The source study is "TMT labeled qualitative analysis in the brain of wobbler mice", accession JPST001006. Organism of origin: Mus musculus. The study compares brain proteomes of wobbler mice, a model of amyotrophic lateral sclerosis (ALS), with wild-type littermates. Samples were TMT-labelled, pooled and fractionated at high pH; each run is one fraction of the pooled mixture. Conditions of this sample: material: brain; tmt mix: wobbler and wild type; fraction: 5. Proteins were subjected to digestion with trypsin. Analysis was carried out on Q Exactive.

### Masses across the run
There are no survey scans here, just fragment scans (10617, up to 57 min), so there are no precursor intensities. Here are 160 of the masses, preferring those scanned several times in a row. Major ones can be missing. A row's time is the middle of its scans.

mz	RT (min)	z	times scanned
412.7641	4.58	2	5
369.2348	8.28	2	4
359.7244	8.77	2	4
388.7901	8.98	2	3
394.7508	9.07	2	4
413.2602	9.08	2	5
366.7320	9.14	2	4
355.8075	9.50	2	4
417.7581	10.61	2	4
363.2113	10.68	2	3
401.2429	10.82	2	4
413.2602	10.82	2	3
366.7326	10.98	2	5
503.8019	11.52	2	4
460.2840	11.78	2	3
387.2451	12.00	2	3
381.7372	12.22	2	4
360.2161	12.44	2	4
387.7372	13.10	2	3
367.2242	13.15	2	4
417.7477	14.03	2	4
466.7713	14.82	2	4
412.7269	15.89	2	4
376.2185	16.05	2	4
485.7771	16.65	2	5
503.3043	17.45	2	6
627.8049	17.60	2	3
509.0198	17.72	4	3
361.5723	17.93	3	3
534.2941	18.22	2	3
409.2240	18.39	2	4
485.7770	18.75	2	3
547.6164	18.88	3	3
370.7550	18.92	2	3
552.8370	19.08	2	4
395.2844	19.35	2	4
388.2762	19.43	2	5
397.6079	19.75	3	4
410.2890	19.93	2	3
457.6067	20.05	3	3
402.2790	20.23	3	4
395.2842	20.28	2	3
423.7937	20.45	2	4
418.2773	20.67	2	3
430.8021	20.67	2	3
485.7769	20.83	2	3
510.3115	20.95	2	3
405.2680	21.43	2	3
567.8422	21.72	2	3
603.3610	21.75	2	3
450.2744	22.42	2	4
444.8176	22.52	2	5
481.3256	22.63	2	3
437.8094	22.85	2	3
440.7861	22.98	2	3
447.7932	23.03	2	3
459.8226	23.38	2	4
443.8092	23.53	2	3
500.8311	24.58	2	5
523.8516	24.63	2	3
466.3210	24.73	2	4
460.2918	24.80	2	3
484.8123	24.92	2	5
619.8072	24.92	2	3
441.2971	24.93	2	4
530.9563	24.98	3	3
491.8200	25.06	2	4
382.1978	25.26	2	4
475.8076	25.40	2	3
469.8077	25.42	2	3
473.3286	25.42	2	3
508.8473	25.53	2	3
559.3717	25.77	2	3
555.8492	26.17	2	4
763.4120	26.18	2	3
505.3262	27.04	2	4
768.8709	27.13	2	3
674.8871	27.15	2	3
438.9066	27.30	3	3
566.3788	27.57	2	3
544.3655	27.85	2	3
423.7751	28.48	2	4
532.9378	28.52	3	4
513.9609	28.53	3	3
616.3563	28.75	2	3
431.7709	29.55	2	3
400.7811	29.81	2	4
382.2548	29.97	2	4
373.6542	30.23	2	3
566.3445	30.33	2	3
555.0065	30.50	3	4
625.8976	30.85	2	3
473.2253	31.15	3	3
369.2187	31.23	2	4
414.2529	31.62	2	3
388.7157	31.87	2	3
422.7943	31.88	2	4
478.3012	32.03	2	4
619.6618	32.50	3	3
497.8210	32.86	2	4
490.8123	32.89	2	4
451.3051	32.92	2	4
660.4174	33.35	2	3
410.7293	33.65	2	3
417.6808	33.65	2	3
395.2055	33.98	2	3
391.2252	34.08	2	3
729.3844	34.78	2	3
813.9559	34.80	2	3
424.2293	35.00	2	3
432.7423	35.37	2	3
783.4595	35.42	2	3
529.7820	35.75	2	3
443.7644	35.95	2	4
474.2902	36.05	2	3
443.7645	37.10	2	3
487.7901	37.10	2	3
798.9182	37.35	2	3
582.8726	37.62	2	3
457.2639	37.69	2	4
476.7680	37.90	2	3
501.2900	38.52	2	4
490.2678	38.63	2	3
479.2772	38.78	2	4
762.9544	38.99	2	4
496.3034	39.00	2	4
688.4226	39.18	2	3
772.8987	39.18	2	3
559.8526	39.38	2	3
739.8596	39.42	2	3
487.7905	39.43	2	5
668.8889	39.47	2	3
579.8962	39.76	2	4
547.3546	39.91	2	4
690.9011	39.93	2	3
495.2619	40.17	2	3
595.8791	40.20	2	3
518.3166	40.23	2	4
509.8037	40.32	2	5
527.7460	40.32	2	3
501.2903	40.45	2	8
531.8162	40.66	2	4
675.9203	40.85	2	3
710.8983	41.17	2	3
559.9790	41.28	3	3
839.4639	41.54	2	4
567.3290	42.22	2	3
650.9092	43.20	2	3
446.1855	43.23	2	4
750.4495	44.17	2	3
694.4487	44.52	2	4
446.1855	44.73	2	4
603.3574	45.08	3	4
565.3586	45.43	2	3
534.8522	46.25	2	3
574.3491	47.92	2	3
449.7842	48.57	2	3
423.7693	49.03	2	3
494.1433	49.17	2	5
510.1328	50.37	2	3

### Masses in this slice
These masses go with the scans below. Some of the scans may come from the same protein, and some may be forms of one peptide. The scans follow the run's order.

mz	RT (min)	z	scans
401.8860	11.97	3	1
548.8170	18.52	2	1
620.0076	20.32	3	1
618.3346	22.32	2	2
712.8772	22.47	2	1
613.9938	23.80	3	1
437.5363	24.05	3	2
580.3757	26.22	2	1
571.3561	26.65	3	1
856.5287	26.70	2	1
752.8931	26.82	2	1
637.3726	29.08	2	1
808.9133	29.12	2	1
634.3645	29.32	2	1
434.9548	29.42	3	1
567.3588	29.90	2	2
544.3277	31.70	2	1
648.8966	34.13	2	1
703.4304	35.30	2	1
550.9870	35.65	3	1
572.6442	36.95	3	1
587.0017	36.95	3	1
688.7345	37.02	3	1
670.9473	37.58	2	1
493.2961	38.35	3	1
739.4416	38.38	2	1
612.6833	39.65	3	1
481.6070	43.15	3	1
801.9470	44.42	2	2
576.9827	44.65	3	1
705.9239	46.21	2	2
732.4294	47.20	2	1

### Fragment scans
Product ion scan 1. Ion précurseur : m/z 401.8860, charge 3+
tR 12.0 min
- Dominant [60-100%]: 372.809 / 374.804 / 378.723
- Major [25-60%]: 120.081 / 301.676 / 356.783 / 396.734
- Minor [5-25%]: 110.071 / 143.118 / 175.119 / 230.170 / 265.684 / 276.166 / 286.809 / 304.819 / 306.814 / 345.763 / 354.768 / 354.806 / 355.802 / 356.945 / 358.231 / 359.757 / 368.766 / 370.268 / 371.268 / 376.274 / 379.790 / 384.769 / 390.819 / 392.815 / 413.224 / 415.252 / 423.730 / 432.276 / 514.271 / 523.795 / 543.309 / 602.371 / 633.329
Peptide call: (+229.16)-QGQFTHTR (0.99)
Peak identities:
* 120.081 = immonium F
* 543.309 = b3
* 175.119 = y1
* 230.170 = whole tag
* 413.224 = y3
* 514.271 = y4
* 415.252 = b2
* 110.071 = immonium H
* 276.166 = y2
* 358.231 = b1

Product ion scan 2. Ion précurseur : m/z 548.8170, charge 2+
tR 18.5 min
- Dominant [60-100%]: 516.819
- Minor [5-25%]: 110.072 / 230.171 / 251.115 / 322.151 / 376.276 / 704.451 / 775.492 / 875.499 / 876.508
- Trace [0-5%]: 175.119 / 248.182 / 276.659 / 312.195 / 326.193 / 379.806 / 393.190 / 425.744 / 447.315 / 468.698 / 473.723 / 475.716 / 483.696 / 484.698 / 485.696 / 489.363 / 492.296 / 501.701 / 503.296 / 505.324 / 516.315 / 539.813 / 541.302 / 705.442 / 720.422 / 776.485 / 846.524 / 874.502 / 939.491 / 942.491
Peptide call: (+42.01)-AHAASQLK(+229.16) (0.99)
Peak identities:
* 230.171 = whole tag
* 376.276 = y1
* 110.072 = immonium H
* 251.115 = b2
* 775.492 = y5
* 704.451 = y4
* 322.151 = b3
* 846.524 = y6
* 393.190 = b4
* 492.296 = y7^2
* 539.813 = prec-18^2
* 489.363 = y2

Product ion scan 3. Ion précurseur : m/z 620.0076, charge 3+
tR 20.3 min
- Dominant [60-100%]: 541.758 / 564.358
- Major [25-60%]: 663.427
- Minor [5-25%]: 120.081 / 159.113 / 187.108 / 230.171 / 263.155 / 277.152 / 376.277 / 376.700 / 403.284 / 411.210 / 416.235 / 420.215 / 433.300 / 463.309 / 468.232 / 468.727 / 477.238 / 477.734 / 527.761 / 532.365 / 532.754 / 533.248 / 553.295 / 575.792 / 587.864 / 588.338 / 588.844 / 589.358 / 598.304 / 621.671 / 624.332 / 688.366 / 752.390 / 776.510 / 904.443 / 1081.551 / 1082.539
Peptide call: (+229.16)-ADHAQSNEIVTSK(+229.16) (0.99)
Peak identities:
* 541.758 = b8^2
* 564.358 = y3
* 663.427 = y4
* 376.700 = b5^2
* 230.171 = whole tag
* 477.238 = b7^2
* 463.309 = y2
* 624.332 = b4
* 376.277 = y1
* 598.304 = b9^2
* 776.510 = y5
* 416.235 = b2
* 277.152 = b3^2
* 553.295 = b3
* 468.232 = b7-18^2
* 411.210 = b6-18^2
* 420.215 = b6^2
* 533.248 = b8-17^2
* 752.390 = b5
* 532.754 = b8-18^2
* 468.727 = b7-17^2

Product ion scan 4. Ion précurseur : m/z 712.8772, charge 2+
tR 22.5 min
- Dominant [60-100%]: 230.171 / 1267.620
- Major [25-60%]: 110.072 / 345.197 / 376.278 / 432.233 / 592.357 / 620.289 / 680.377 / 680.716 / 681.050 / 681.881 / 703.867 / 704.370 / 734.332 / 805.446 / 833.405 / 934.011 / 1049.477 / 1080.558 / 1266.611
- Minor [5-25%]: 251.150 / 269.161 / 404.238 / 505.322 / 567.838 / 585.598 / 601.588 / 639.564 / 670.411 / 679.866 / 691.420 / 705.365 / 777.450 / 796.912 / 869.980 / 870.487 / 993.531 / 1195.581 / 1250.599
Peptide call: (+229.16)-DSGMNVSEK(+229.16) (0.99)
Peak identities:
* 230.171 = whole tag
* 704.370 = prec-17^2
* 703.867 = prec-18^2
* 592.357 = y3
* 345.197 = b1
* 734.332 = b5
* 376.278 = y1
* 1080.558 = y8
* 1049.477 = b8
* 805.446 = y5
* 432.233 = b2
* 833.405 = b6
* 620.289 = b4
* 505.322 = y2
* 993.531 = y7
* 691.420 = y4
* 404.238 = a2

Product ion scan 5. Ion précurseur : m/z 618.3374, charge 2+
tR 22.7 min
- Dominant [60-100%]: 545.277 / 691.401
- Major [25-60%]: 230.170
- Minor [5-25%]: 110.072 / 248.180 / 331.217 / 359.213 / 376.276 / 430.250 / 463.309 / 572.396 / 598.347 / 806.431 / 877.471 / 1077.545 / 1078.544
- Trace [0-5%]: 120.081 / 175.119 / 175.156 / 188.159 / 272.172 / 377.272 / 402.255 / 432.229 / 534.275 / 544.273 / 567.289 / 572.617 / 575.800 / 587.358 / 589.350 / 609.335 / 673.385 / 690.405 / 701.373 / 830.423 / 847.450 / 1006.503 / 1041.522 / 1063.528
Peptide call: (+229.16)-EADPMSK(+229.16) (0.98)
Peak identities:
* 545.277 = b3
* 691.401 = y4
* 230.170 = whole tag
* 376.276 = y1
* 359.213 = b1
* 463.309 = y2
* 877.471 = y6
* 430.250 = b2
* 331.217 = a1
* 806.431 = y5
* 609.335 = prec-18^2
* 402.255 = a2
* 673.385 = y4-18

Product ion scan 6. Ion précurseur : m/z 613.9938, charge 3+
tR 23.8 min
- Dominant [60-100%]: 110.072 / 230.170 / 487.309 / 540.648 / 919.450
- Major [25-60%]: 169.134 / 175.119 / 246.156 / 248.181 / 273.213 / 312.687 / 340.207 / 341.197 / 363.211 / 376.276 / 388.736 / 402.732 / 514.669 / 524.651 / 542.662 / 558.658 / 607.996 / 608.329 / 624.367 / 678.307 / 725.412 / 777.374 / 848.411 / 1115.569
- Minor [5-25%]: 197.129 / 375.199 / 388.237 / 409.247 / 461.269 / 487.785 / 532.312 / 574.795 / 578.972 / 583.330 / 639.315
Peptide call: (+229.16)-ASVHTPVAAVTSDEAR (0.99)
Peak identities:
* 110.072 = immonium H
* 487.309 = b3
* 919.450 = y9
* 230.170 = whole tag
* 363.211 = b5^2
* 1115.569 = y11
* 608.329 = prec-18^3+i
* 312.687 = b4^2
* 678.307 = y6
* 169.134 = internal PV-28
* 624.367 = b4
* 848.411 = y8
* 607.996 = prec-18^3
* 402.732 = b6-18^2
* 777.374 = y7
* 246.156 = y2
* 175.119 = y1
* 725.412 = b5
* 273.213 = a1
* 197.129 = internal PV
* 375.199 = y3
* 487.785 = b8-18^2
* 461.269 = b7^2
* 388.237 = b2
* 532.312 = b9^2

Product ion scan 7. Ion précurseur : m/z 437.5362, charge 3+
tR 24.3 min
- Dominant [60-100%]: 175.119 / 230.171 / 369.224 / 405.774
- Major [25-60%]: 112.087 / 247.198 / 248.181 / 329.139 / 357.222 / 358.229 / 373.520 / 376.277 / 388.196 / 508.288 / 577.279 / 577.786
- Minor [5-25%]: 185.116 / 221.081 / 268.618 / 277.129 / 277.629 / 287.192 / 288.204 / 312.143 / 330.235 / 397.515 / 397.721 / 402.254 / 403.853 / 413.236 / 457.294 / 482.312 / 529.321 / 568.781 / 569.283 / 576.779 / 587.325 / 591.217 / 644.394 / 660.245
Peptide call: no reliable match

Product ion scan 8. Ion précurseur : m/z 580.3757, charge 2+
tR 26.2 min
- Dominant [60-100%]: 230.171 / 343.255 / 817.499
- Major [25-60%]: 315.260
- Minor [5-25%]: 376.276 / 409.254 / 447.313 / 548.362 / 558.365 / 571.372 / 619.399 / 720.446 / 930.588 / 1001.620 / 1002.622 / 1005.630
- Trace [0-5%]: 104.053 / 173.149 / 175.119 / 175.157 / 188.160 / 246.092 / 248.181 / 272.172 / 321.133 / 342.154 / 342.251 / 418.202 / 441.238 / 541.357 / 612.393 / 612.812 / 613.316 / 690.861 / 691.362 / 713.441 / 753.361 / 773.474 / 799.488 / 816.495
Peptide call: (+229.16)-LPTATAK(+229.16) (0.99)
Peak identities:
* 817.499 = y6
* 343.255 = b1
* 230.171 = whole tag
* 315.260 = a1
* 376.276 = y1
* 548.362 = y3
* 447.313 = y2
* 619.399 = y4
* 409.254 = y6^2
* 571.372 = prec-18^2
* 720.446 = y5
* 799.488 = y6-18
* 612.393 = b4
* 541.357 = b3
* 713.441 = b5

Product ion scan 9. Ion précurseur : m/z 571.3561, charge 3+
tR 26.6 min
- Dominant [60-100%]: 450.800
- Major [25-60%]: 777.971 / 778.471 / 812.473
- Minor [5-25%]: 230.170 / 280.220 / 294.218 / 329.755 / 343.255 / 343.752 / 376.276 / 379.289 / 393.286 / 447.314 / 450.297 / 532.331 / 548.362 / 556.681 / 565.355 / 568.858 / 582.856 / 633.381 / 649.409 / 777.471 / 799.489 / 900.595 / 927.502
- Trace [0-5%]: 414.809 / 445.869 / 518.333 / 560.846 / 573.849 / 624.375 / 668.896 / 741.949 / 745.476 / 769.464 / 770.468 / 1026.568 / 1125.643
Peptide call: (+229.16)-K(+229.16)VVDYTTAK(+229.16) (0.99)
Peak identities:
* 450.800 = b4^2
* 812.473 = y5
* 230.170 = whole tag
* 548.362 = y3
* 393.286 = b3^2
* 343.752 = b2^2
* 376.276 = y1
* 447.314 = y2
* 532.331 = b5^2
* 582.856 = b6^2
* 649.409 = y4
* 565.355 = prec-18^3
* 927.502 = y6
* 294.218 = b1^2
* 633.381 = b7^2
* 900.595 = b4
* 624.375 = b7-18^2
* 1026.568 = y7
* 573.849 = b6-18^2
* 668.896 = b8^2
* 1125.643 = y8

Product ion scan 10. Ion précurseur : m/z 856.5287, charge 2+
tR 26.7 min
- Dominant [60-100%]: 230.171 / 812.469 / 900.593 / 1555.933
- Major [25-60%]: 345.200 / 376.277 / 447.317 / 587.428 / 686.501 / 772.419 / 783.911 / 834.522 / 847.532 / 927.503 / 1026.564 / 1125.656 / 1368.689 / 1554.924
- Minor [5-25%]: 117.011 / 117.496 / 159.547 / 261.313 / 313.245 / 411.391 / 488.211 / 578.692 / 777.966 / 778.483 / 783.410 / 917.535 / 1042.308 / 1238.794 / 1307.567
The same neutral mass as scan 9, at another charge and at about the same time. Recurring here: that scan's b4, y1, y2, y5, y6, y7 and y8.
Peptide call: (+229.16)-K(+229.16)VVDYTTAK(+229.16) (0.99)
Peak identities:
* 812.469 = y5
* 230.171 = whole tag
* 900.593 = b4
* 376.277 = y1
* 447.317 = y2
* 587.428 = b1
* 927.503 = y6
* 1026.564 = y7
* 847.532 = prec-18^2
* 1125.656 = y8
* 686.501 = b2

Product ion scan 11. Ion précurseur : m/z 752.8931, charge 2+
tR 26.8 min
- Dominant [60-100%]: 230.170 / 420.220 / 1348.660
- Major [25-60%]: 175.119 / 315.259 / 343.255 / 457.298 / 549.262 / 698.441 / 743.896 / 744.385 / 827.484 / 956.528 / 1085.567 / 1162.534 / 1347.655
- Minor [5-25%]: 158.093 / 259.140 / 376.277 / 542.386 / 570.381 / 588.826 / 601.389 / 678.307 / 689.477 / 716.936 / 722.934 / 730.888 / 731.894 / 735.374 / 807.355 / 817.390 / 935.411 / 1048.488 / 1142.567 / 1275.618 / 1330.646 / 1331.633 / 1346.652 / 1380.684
Peptide call: (+229.16)-LNLQEEEGSTR (0.99)
Peak identities:
* 230.170 = whole tag
* 420.220 = y4
* 744.385 = prec-17^2
* 343.255 = b1
* 175.119 = y1
* 1162.534 = y10
* 956.528 = b6
* 457.298 = b2
* 827.484 = b5
* 549.262 = y5
* 315.259 = a1
* 743.896 = prec-18^2
* 1085.567 = b7
* 698.441 = b4
* 570.381 = b3
* 678.307 = y6
* 259.140 = y2-17
* 158.093 = y1-17
* 1048.488 = y9
* 935.411 = y8
* 542.386 = a3
* 807.355 = y7

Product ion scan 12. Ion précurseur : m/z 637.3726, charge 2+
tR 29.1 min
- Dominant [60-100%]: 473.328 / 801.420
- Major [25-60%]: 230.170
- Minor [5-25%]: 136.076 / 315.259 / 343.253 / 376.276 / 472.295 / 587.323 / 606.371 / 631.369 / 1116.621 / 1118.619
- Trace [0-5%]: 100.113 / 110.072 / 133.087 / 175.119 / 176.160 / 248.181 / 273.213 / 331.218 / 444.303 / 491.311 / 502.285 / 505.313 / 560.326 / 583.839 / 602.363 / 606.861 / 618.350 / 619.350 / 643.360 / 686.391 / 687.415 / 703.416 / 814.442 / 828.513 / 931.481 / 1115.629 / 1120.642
Peptide call: (+229.16)-IEDVDPK(+229.16) (0.99)
Peak identities:
* 473.328 = y2
* 801.420 = b5
* 230.170 = whole tag
* 587.323 = b3
* 376.276 = y1
* 343.253 = b1
* 472.295 = b2
* 315.259 = a1
* 444.303 = a2
* 687.415 = y4
* 686.391 = b4
* 931.481 = y6

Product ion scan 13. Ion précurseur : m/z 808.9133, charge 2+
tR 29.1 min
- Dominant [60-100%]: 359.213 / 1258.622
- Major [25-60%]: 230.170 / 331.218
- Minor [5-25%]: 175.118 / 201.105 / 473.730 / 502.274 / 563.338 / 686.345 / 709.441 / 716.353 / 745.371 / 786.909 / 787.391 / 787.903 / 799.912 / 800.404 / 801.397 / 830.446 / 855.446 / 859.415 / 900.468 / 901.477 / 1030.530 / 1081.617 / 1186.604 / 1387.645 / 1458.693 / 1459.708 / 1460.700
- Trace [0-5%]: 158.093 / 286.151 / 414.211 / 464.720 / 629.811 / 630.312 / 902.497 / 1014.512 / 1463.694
Peptide call: (+229.16)-EPMEALNTAQGAR (0.99)
Peak identities:
* 359.213 = b1
* 1258.622 = y12
* 331.218 = a1
* 230.170 = whole tag
* 800.404 = prec-17^2
* 901.477 = y9
* 787.391 = b5
* 175.118 = y1
* 799.912 = prec-18^2
* 716.353 = b4
* 1030.530 = y10
* 900.468 = b6
* 1186.604 = b9
* 830.446 = y8
* 502.274 = y5
* 630.312 = y12^2+i
* 629.811 = y12^2
* 286.151 = y3-17
* 158.093 = y1-17
* 414.211 = y4-17
* 1014.512 = b7

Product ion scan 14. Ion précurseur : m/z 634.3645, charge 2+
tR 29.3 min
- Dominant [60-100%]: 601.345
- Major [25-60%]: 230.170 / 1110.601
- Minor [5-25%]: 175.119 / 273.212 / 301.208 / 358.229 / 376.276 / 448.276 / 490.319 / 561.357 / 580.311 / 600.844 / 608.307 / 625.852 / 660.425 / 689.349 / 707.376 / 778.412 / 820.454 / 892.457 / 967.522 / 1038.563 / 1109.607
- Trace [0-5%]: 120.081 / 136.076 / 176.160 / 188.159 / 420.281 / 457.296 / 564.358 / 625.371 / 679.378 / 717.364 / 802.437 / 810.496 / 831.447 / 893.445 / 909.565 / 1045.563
Peptide call: (+229.16)-AFC(+57.02)VANK(+229.16) (0.99)
Peak identities:
* 230.170 = whole tag
* 301.208 = b1
* 561.357 = y3
* 608.307 = b3
* 376.276 = y1
* 967.522 = y6
* 448.276 = b2
* 820.454 = y5
* 273.212 = a1
* 625.852 = prec-17^2
* 490.319 = y2
* 660.425 = y4
* 707.376 = b4
* 778.412 = b5
* 580.311 = a3
* 892.457 = b6
* 120.081 = immonium F
* 679.378 = a4
* 420.281 = a2

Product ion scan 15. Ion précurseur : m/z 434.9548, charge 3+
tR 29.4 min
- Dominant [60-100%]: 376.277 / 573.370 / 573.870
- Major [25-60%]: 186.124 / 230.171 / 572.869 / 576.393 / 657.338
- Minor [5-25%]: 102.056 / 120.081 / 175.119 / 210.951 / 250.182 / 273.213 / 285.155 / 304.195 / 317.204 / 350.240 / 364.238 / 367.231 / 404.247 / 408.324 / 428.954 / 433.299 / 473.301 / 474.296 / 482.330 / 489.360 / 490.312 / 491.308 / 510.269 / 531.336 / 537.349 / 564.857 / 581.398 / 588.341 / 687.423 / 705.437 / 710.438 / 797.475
Peptide call: (+229.16)-LRVESLK(+229.16) (0.99)
Peak identities:
* 376.277 = y1
* 230.171 = whole tag
* 576.393 = y3
* 482.330 = b2-17
* 364.238 = b4^2
* 489.360 = y2
* 250.182 = b2^2
* 581.398 = b3-17
* 710.438 = b4-17
* 797.475 = b5-17
* 102.056 = immonium E
* 705.437 = y4
* 428.954 = prec-18^3
* 687.423 = y4-18

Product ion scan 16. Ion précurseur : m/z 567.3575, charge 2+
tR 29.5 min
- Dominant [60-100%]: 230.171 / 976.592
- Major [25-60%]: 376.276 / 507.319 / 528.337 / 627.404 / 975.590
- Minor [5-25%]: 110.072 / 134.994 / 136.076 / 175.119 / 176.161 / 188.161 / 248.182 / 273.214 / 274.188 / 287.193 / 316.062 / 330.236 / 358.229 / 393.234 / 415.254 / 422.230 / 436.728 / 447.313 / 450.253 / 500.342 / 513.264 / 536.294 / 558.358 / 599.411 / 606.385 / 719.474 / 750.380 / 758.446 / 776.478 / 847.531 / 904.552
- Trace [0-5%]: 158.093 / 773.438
Peptide call: (+229.16)-GAGLVMK(+229.16) (0.99)
Peak identities:
* 230.171 = whole tag
* 376.276 = y1
* 507.319 = y2
* 528.337 = b4
* 627.404 = b5
* 606.385 = y3
* 758.446 = b6
* 358.229 = b2
* 415.254 = b3
* 287.193 = b1
* 558.358 = prec-18^2
* 500.342 = a4
* 330.236 = a2
* 847.531 = y6
* 719.474 = y4
* 599.411 = a5

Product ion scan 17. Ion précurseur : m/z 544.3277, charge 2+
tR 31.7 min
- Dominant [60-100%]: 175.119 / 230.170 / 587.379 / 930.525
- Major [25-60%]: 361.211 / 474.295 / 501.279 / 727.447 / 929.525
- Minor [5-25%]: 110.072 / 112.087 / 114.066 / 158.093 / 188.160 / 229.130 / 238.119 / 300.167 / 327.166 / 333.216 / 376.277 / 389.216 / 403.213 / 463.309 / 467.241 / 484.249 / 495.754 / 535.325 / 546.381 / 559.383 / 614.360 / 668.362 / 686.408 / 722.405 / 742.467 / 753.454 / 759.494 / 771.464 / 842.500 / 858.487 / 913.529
Peptide call: (+229.16)-MLIPSAAR (0.99)
Peak identities:
* 587.379 = b3
* 175.119 = y1
* 230.170 = whole tag
* 474.295 = b2
* 501.279 = y5
* 361.211 = b1
* 727.447 = y7
* 484.249 = y5-17
* 158.093 = y1-17
* 842.500 = b6
* 535.325 = prec-18^2
* 614.360 = y6
* 333.216 = a1
* 771.464 = b5
* 229.130 = y2-17
* 753.454 = b5-18
* 559.383 = a3
* 112.087 = immonium R-17
* 300.167 = y3-17
* 327.166 = internal PSAA

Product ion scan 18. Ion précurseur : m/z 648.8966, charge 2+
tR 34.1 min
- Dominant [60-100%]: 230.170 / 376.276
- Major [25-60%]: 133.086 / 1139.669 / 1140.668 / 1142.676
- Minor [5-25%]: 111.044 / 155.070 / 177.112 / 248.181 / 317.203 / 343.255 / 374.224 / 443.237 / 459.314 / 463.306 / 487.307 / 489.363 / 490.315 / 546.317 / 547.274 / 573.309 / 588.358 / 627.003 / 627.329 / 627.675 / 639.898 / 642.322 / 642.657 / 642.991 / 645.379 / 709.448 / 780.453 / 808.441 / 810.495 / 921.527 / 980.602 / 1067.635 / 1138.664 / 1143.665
Peptide call: (+229.16)-SGLTGYIK(+229.16) (0.99)
Peak identities:
* 230.170 = whole tag
* 376.276 = y1
* 487.307 = b3
* 709.448 = y4
* 810.495 = y5
* 639.898 = prec-18^2
* 317.203 = b1
* 808.441 = b6
* 489.363 = y2
* 588.358 = b4
* 921.527 = b7
* 645.379 = b5
* 374.224 = b2
* 980.602 = y7
* 459.314 = a3
* 780.453 = a6

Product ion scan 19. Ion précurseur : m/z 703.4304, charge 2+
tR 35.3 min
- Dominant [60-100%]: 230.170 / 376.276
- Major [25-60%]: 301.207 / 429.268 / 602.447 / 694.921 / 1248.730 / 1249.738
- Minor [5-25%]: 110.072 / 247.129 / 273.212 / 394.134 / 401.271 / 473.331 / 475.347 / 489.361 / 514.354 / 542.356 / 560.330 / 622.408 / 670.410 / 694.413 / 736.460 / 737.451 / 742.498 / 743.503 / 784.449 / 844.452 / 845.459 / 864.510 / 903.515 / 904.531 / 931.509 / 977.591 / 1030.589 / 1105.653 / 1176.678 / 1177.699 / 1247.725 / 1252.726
Peptide call: (+229.16)-AQLQNFVK(+229.16) (0.99)
Peak identities:
* 230.170 = whole tag
* 376.276 = y1
* 694.921 = prec-17^2
* 429.268 = b2
* 301.207 = b1
* 977.591 = y6
* 736.460 = y4
* 475.347 = y2
* 784.449 = b5
* 670.410 = b4
* 931.509 = b6
* 864.510 = y5
* 542.356 = b3
* 1030.589 = b7
* 273.212 = a1
* 622.408 = y3
* 1105.653 = y7
* 514.354 = a3
* 694.413 = prec-18^2
* 401.271 = a2

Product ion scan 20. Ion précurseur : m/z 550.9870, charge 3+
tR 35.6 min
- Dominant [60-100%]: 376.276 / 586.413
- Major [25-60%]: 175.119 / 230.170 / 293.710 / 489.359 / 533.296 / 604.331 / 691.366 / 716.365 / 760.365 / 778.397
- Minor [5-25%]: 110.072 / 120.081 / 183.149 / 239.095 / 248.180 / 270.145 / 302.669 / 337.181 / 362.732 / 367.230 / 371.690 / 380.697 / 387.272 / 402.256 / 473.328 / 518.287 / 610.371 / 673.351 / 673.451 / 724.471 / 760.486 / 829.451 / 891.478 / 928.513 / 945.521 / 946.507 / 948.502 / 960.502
Peptide call: (+229.16)-ATMASSLSSPLK(+229.16) (0.99)
Peak identities:
* 586.413 = y3
* 376.276 = y1
* 778.397 = b6
* 230.170 = whole tag
* 293.710 = y3^2
* 489.359 = y2
* 691.366 = b5
* 533.296 = b3
* 604.331 = b4
* 673.451 = y4
* 673.351 = b5-18
* 760.486 = y5
* 402.256 = b2
* 891.478 = b7
* 960.502 = b8-18

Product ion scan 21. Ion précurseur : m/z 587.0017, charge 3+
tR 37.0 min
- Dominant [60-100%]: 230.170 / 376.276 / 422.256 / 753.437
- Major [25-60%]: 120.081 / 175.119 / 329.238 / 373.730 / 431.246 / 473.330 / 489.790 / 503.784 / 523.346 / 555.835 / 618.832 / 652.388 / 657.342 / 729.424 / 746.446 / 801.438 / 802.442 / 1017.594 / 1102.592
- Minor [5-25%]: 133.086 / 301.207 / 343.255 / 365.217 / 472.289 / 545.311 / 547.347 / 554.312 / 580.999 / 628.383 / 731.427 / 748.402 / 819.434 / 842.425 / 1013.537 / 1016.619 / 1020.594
Peptide call: (+229.16)-RVFNPYTEFK(+229.16) (0.99)
Peak identities:
* 230.170 = whole tag
* 753.437 = y4
* 376.276 = y1
* 422.256 = b5^2
* 523.346 = y2
* 652.388 = y3
* 373.730 = b4^2
* 729.424 = b4-17
* 503.784 = b6^2
* 618.832 = b8^2
* 120.081 = immonium F
* 746.446 = b4
* 554.312 = b7^2
* 580.999 = prec-18^3
* 365.217 = b4-17^2
* 545.311 = b7-18^2

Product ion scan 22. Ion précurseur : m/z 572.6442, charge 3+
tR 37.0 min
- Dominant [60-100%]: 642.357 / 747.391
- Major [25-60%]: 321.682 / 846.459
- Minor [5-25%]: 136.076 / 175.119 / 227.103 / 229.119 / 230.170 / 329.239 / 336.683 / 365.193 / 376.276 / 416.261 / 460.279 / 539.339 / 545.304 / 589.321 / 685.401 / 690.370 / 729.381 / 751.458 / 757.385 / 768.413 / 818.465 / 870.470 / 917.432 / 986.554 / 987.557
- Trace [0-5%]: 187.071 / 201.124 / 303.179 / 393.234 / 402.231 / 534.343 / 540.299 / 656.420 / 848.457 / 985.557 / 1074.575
Peptide call: (+229.16)-VMETGVIDPEIQR (0.99)
Peak identities:
* 642.357 = y5
* 747.391 = b5
* 846.459 = b6
* 321.682 = y5^2
* 230.170 = whole tag
* 757.385 = y6
* 870.470 = y7
* 416.261 = y3
* 818.465 = a6
* 589.321 = b3
* 545.304 = y4
* 690.370 = b4
* 175.119 = y1
* 329.239 = b1
* 460.279 = b2
* 229.119 = internal ID
* 227.103 = internal PE
* 729.381 = b5-18
* 1074.575 = b8
* 201.124 = internal ID-28
* 303.179 = y2

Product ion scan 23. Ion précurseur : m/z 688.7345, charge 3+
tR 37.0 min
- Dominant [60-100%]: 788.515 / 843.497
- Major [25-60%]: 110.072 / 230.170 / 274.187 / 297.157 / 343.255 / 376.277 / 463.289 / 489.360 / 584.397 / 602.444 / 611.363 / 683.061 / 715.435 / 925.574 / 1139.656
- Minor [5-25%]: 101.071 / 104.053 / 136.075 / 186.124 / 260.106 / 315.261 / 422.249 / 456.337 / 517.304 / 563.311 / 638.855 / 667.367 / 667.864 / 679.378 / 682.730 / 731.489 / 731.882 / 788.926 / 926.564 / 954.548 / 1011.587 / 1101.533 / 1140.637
Peptide call: (+229.16)-LLQMQPAQHGEIIK(+229.16) (0.99)
Peak identities:
* 788.515 = y5
* 843.497 = b5
* 376.277 = y1
* 110.072 = immonium H
* 463.289 = y6^2
* 489.360 = y2
* 230.170 = whole tag
* 584.397 = b3
* 925.574 = y6
* 602.444 = y3
* 1139.656 = b8
* 715.435 = b4
* 343.255 = b1
* 611.363 = y9^2
* 297.157 = internal QPA
* 683.061 = prec-17^3
* 731.882 = b11^2
* 731.489 = y4
* 1011.587 = b7
* 667.864 = b10^2+i
* 667.367 = b10^2
* 456.337 = b2
* 638.855 = b9^2
* 682.730 = prec-18^3
* 101.071 = immonium Q
* 315.261 = a1
* 104.053 = immonium M
* 260.106 = internal QM

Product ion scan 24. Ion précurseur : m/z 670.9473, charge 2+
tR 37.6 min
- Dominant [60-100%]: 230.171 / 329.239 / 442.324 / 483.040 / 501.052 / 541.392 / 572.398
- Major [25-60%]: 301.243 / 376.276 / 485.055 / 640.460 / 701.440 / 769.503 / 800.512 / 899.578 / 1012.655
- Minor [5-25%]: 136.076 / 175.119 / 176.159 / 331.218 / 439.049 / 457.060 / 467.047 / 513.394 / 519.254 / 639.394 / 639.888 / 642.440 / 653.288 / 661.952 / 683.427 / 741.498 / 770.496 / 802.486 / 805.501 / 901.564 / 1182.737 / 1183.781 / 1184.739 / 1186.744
Peptide call: (+229.16)-VLVVEPVK(+229.16) (0.99)
Peak identities:
* 230.171 = whole tag
* 572.398 = y3
* 329.239 = b1
* 541.392 = b3
* 442.324 = b2
* 376.276 = y1
* 769.503 = b5
* 301.243 = a1
* 800.512 = y5
* 640.460 = b4
* 1012.655 = y7
* 701.440 = y4
* 899.578 = y6
* 683.427 = y4-18
* 513.394 = a3
* 661.952 = prec-18^2

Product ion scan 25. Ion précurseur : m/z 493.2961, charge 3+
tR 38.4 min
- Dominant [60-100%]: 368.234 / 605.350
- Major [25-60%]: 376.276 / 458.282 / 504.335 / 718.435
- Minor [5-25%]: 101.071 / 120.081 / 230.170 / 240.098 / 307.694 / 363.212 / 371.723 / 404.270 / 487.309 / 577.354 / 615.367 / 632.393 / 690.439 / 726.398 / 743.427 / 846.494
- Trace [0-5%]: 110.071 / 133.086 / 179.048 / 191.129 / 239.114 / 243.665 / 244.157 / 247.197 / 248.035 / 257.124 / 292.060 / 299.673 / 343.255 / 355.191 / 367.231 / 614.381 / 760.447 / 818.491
Peptide call: (+229.16)-LDFIQQQK(+229.16) (0.99)
Peak identities:
* 605.350 = b3
* 458.282 = b2
* 376.276 = y1
* 718.435 = b4
* 504.335 = y2
* 632.393 = y3
* 230.170 = whole tag
* 101.071 = immonium Q
* 743.427 = y4-17
* 615.367 = y3-17
* 577.354 = a3
* 120.081 = immonium F
* 487.309 = y2-17
* 846.494 = b5
* 690.439 = a4
* 343.255 = b1
* 244.157 = y2-17^2
* 760.447 = y4
* 257.124 = internal QQ
* 614.381 = y3-18

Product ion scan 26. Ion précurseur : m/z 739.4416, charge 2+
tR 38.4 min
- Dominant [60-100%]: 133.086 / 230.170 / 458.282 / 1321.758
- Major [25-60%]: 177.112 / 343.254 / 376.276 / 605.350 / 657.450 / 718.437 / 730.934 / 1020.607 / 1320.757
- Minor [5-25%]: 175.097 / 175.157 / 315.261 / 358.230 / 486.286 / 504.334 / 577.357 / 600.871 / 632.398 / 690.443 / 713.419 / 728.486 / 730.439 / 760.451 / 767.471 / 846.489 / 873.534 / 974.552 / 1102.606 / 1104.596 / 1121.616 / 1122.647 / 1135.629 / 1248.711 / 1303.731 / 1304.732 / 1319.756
Same neutral mass as scan 25, at another charge and at about the same time. The peaks in common include that scan's b2, b3, b4, b5, y1, y2, y3 and y4.
Peptide call: (+229.16)-LDFIQQQK(+229.16) (0.99)
Peak identities:
* 230.170 = whole tag
* 458.282 = b2
* 376.276 = y1
* 1020.607 = y6
* 605.350 = b3
* 343.254 = b1
* 730.934 = prec-17^2
* 718.437 = b4
* 760.451 = y4
* 1135.629 = y7
* 504.334 = y2
* 846.489 = b5
* 632.398 = y3
* 873.534 = y5
* 315.261 = a1
* 730.439 = prec-18^2
* 974.552 = b6
* 1102.606 = b7
* 690.443 = a4
* 577.357 = a3

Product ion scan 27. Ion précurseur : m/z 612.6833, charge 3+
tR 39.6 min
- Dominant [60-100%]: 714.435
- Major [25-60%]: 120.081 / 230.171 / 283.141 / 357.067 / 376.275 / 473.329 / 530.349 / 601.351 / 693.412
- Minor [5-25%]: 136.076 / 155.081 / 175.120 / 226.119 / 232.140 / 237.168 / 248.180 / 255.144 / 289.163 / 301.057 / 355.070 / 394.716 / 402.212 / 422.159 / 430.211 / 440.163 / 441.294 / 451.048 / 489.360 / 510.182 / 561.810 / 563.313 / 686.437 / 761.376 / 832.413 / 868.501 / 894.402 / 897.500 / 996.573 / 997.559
Peptide call: (+229.16)-SVAGGLPGAGFYGPK(+229.16) (0.99)
Peak identities:
* 714.435 = b6
* 530.349 = y3
* 601.351 = b5
* 120.081 = immonium F
* 473.329 = y2
* 693.412 = y4
* 376.275 = y1
* 283.141 = internal PGAG
* 230.171 = whole tag
* 136.076 = immonium Y
* 237.168 = y2^2
* 686.437 = a6
* 996.573 = b10
* 226.119 = internal PGA
* 561.810 = y9^2
* 155.081 = internal PG
* 897.500 = y6
* 868.501 = b8
* 430.211 = internal PGAGF

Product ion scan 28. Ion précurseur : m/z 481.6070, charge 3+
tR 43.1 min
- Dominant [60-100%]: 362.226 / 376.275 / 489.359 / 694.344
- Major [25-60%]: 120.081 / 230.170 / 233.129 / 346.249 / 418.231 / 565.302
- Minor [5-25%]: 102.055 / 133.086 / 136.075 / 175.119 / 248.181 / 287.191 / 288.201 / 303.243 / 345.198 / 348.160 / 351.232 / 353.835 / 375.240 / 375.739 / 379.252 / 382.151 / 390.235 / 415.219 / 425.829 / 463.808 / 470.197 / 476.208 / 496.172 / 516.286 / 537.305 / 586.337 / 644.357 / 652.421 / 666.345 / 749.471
Peptide call: (+229.16)-GMFEPYLK(+229.16) (0.99)
Peak identities:
* 376.275 = y1
* 489.359 = y2
* 694.344 = b4
* 230.170 = whole tag
* 565.302 = b3
* 120.081 = immonium F
* 418.231 = b2
* 652.421 = y3
* 749.471 = y4
* 666.345 = a4
* 390.235 = a2
* 537.305 = a3
* 136.075 = immonium Y
* 102.055 = immonium E
* 287.191 = b1
* 375.240 = y4^2

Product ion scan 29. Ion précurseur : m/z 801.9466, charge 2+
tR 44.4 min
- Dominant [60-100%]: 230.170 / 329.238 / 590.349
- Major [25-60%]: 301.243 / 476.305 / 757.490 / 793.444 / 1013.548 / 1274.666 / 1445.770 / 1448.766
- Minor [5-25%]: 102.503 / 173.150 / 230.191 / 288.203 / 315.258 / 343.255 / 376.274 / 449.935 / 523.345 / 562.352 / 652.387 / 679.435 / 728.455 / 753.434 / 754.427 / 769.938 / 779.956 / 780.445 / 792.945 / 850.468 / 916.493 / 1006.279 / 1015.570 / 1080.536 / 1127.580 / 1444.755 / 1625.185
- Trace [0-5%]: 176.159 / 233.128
Against scan 21, the neutral mass is about 156.10 Da lighter. Recurring here: scan 21's y1, y2, y3 and y4. Shifted by that mass: scan 21's b4 to 590.349 (b3 here).
Peptide call: (+229.16)-VFNPYTEFK(+229.16) (0.99)
Peak identities:
* 230.170 = whole tag
* 329.238 = b1
* 590.349 = b3
* 1013.548 = y6
* 476.305 = b2
* 301.243 = a1
* 793.444 = prec-17^2
* 1274.666 = y8
* 376.274 = y1
* 1127.580 = y7
* 523.345 = y2
* 753.434 = y4
* 562.352 = a3
* 850.468 = b5
* 916.493 = y5
* 652.387 = y3
* 792.945 = prec-18^2

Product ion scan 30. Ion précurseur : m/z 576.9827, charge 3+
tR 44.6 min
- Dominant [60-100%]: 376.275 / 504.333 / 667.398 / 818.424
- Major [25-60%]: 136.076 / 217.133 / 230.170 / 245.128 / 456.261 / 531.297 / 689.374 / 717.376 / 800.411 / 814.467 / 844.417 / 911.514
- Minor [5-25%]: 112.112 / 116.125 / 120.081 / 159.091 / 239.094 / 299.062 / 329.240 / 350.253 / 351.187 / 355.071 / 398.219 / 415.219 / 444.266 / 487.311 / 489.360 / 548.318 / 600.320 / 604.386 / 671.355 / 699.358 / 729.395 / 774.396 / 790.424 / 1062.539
Peptide call: (+229.16)-VDSWTPFYQK(+229.16) (0.99)
Peak identities:
* 376.275 = y1
* 667.398 = y3
* 504.333 = y2
* 818.424 = b5
* 136.076 = immonium Y
* 217.133 = internal PF-28
* 230.170 = whole tag
* 800.411 = b5-18
* 245.128 = internal PF
* 717.376 = b4
* 814.467 = y4
* 911.514 = y5
* 531.297 = b3
* 456.261 = y5^2
* 444.266 = b2
* 487.311 = y2-17
* 1062.539 = b7
* 790.424 = a5
* 120.081 = immonium F
* 329.240 = b1
* 699.358 = b4-18
* 159.091 = immonium W

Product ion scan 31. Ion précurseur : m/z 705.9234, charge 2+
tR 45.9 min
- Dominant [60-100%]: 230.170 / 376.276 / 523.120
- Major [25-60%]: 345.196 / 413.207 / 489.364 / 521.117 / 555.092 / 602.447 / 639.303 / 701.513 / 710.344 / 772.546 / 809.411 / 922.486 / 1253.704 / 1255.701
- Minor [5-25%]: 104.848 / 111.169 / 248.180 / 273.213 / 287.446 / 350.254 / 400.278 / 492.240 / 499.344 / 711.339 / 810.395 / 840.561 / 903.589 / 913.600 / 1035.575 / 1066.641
Peptide call: (+229.16)-DYMAVLIK(+229.16) (0.99)
Peak identities:
* 376.276 = y1
* 230.170 = whole tag
* 345.196 = b1
* 809.411 = b5
* 710.344 = b4
* 602.447 = y3
* 922.486 = b6
* 639.303 = b3
* 489.364 = y2
* 701.513 = y4
* 772.546 = y5
* 1066.641 = y7
* 903.589 = y6
* 1035.575 = b7

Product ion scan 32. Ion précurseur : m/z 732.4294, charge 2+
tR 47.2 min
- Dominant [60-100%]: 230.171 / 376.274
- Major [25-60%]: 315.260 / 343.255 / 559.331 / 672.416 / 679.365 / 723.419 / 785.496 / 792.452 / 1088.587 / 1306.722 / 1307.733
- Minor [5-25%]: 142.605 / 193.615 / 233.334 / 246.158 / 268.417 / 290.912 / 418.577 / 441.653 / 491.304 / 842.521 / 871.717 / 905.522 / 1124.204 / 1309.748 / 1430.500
Peptide call: (+229.16)-ISELLGMDK(+229.16) (0.99)
Peak identities:
* 230.171 = whole tag
* 376.274 = y1
* 343.255 = b1
* 679.365 = y4
* 785.496 = b5
* 1088.587 = b8
* 792.452 = y5
* 559.331 = b3
* 672.416 = b4
* 315.260 = a1
* 723.419 = prec-18^2
* 491.304 = y2
* 842.521 = b6

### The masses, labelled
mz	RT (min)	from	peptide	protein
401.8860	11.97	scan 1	(+229.16)-QGQFTHTR	Ryr2
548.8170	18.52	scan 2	(+42.01)-AHAASQLK(+229.16)	Ank3
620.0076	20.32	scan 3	(+229.16)-ADHAQSNEIVTSK(+229.16)	Ank3
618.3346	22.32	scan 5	(+229.16)-EADPMSK(+229.16)	Ykt6
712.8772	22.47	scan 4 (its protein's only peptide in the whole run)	(+229.16)-DSGMNVSEK(+229.16)	Prickle2 (rests on one peptide)
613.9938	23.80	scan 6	(+229.16)-ASVHTPVAAVTSDEAR	Acap2
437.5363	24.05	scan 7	no label	-
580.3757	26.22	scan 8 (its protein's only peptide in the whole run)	(+229.16)-LPTATAK(+229.16)	Dpp6 (rests on one peptide)
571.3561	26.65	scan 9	(+229.16)-K(+229.16)VVDYTTAK(+229.16)	Rab1a
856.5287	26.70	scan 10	(+229.16)-K(+229.16)VVDYTTAK(+229.16)	Rab1a
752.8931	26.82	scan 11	(+229.16)-LNLQEEEGSTR	Ank3
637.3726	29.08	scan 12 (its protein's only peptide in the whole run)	(+229.16)-IEDVDPK(+229.16)	Ndn (rests on one peptide)
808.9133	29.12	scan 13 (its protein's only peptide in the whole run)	(+229.16)-EPMEALNTAQGAR	Tmem65 (rests on one peptide)
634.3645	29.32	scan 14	(+229.16)-AFC(+57.02)VANK(+229.16)	Acap2
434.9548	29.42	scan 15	(+229.16)-LRVESLK(+229.16)	Omp
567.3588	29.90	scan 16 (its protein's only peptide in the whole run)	(+229.16)-GAGLVMK(+229.16)	Dnajc13 (rests on one peptide)
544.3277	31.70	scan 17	(+229.16)-MLIPSAAR	Slc17a7 (or a close relative)
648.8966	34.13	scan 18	(+229.16)-SGLTGYIK(+229.16)	Srp68
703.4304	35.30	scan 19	(+229.16)-AQLQNFVK(+229.16)	Acap2
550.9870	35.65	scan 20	(+229.16)-ATMASSLSSPLK(+229.16)	Ank3
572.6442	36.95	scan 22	(+229.16)-VMETGVIDPEIQR	Cntnap1
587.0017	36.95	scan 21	(+229.16)-RVFNPYTEFK(+229.16)	Efhd2
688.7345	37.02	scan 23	(+229.16)-LLQMQPAQHGEIIK(+229.16)	Ap3b2
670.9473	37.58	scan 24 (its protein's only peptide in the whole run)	(+229.16)-VLVVEPVK(+229.16)	Trappc14 (rests on one peptide)
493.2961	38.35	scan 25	(+229.16)-LDFIQQQK(+229.16)	Omp
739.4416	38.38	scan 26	(+229.16)-LDFIQQQK(+229.16)	Omp
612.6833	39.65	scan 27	(+229.16)-SVAGGLPGAGFYGPK(+229.16)	Ryr2
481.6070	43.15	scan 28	(+229.16)-GMFEPYLK(+229.16)	Ap3b2 (or a close relative)
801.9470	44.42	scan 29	(+229.16)-VFNPYTEFK(+229.16)	Efhd2
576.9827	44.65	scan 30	(+229.16)-VDSWTPFYQK(+229.16)	Cntnap1
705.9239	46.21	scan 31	(+229.16)-DYMAVLIK(+229.16)	Cntnap1
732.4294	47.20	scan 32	(+229.16)-ISELLGMDK(+229.16)	Ryr2

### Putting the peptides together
- Scans 1, 27 and 32: 3 peptides of Ryanodine receptor 2 (Ryr2, E9Q401). These scans cover residues 1317-1331, 3076-3083 and 4665-4673 of its 4966 residues.
- Scans 2, 3, 11 and 20: 4 peptides of 480-kDa ankyrinG (Ank3, W6PPR4). These scans cover residues 2-9, 1693-1704, 2780-2792 and 4297-4307 of its 4332 residues.
- Scans 6, 14 and 19: 3 peptides of Arf-GAP with coiled-coil, ANK repeat and PH domain-containing protein (Acap2, A0A338P6P6). These scans cover residues 51-57, 107-114 and 544-559 of its 805 residues.
- Scans 15, 25 and 26: 2 peptides of Olfactory marker protein (Omp, Q64288). These scans cover residues 27-33 and 55-62 of its 163 residues.
- Scans 21 and 29: 2 peptides of EF-hand domain-containing protein D2 (Efhd2, Q9D8Y0). These scans cover residues 78-87 of its 240 residues.
- Scans 22, 30 and 31: 3 peptides of Contactin-associated protein 1 (Cntnap1, O54991). These scans cover residues 109-118, 1107-1114 and 1189-1201 of its 1385 residues.
- Scans 23 and 28: 2 peptides of AP-3 complex subunit beta-2 (Ap3b2, Q9JME5). These scans cover residues 371-378 and 473-486 of its 1082 residues. 1 of the peptides could also come from a close relative.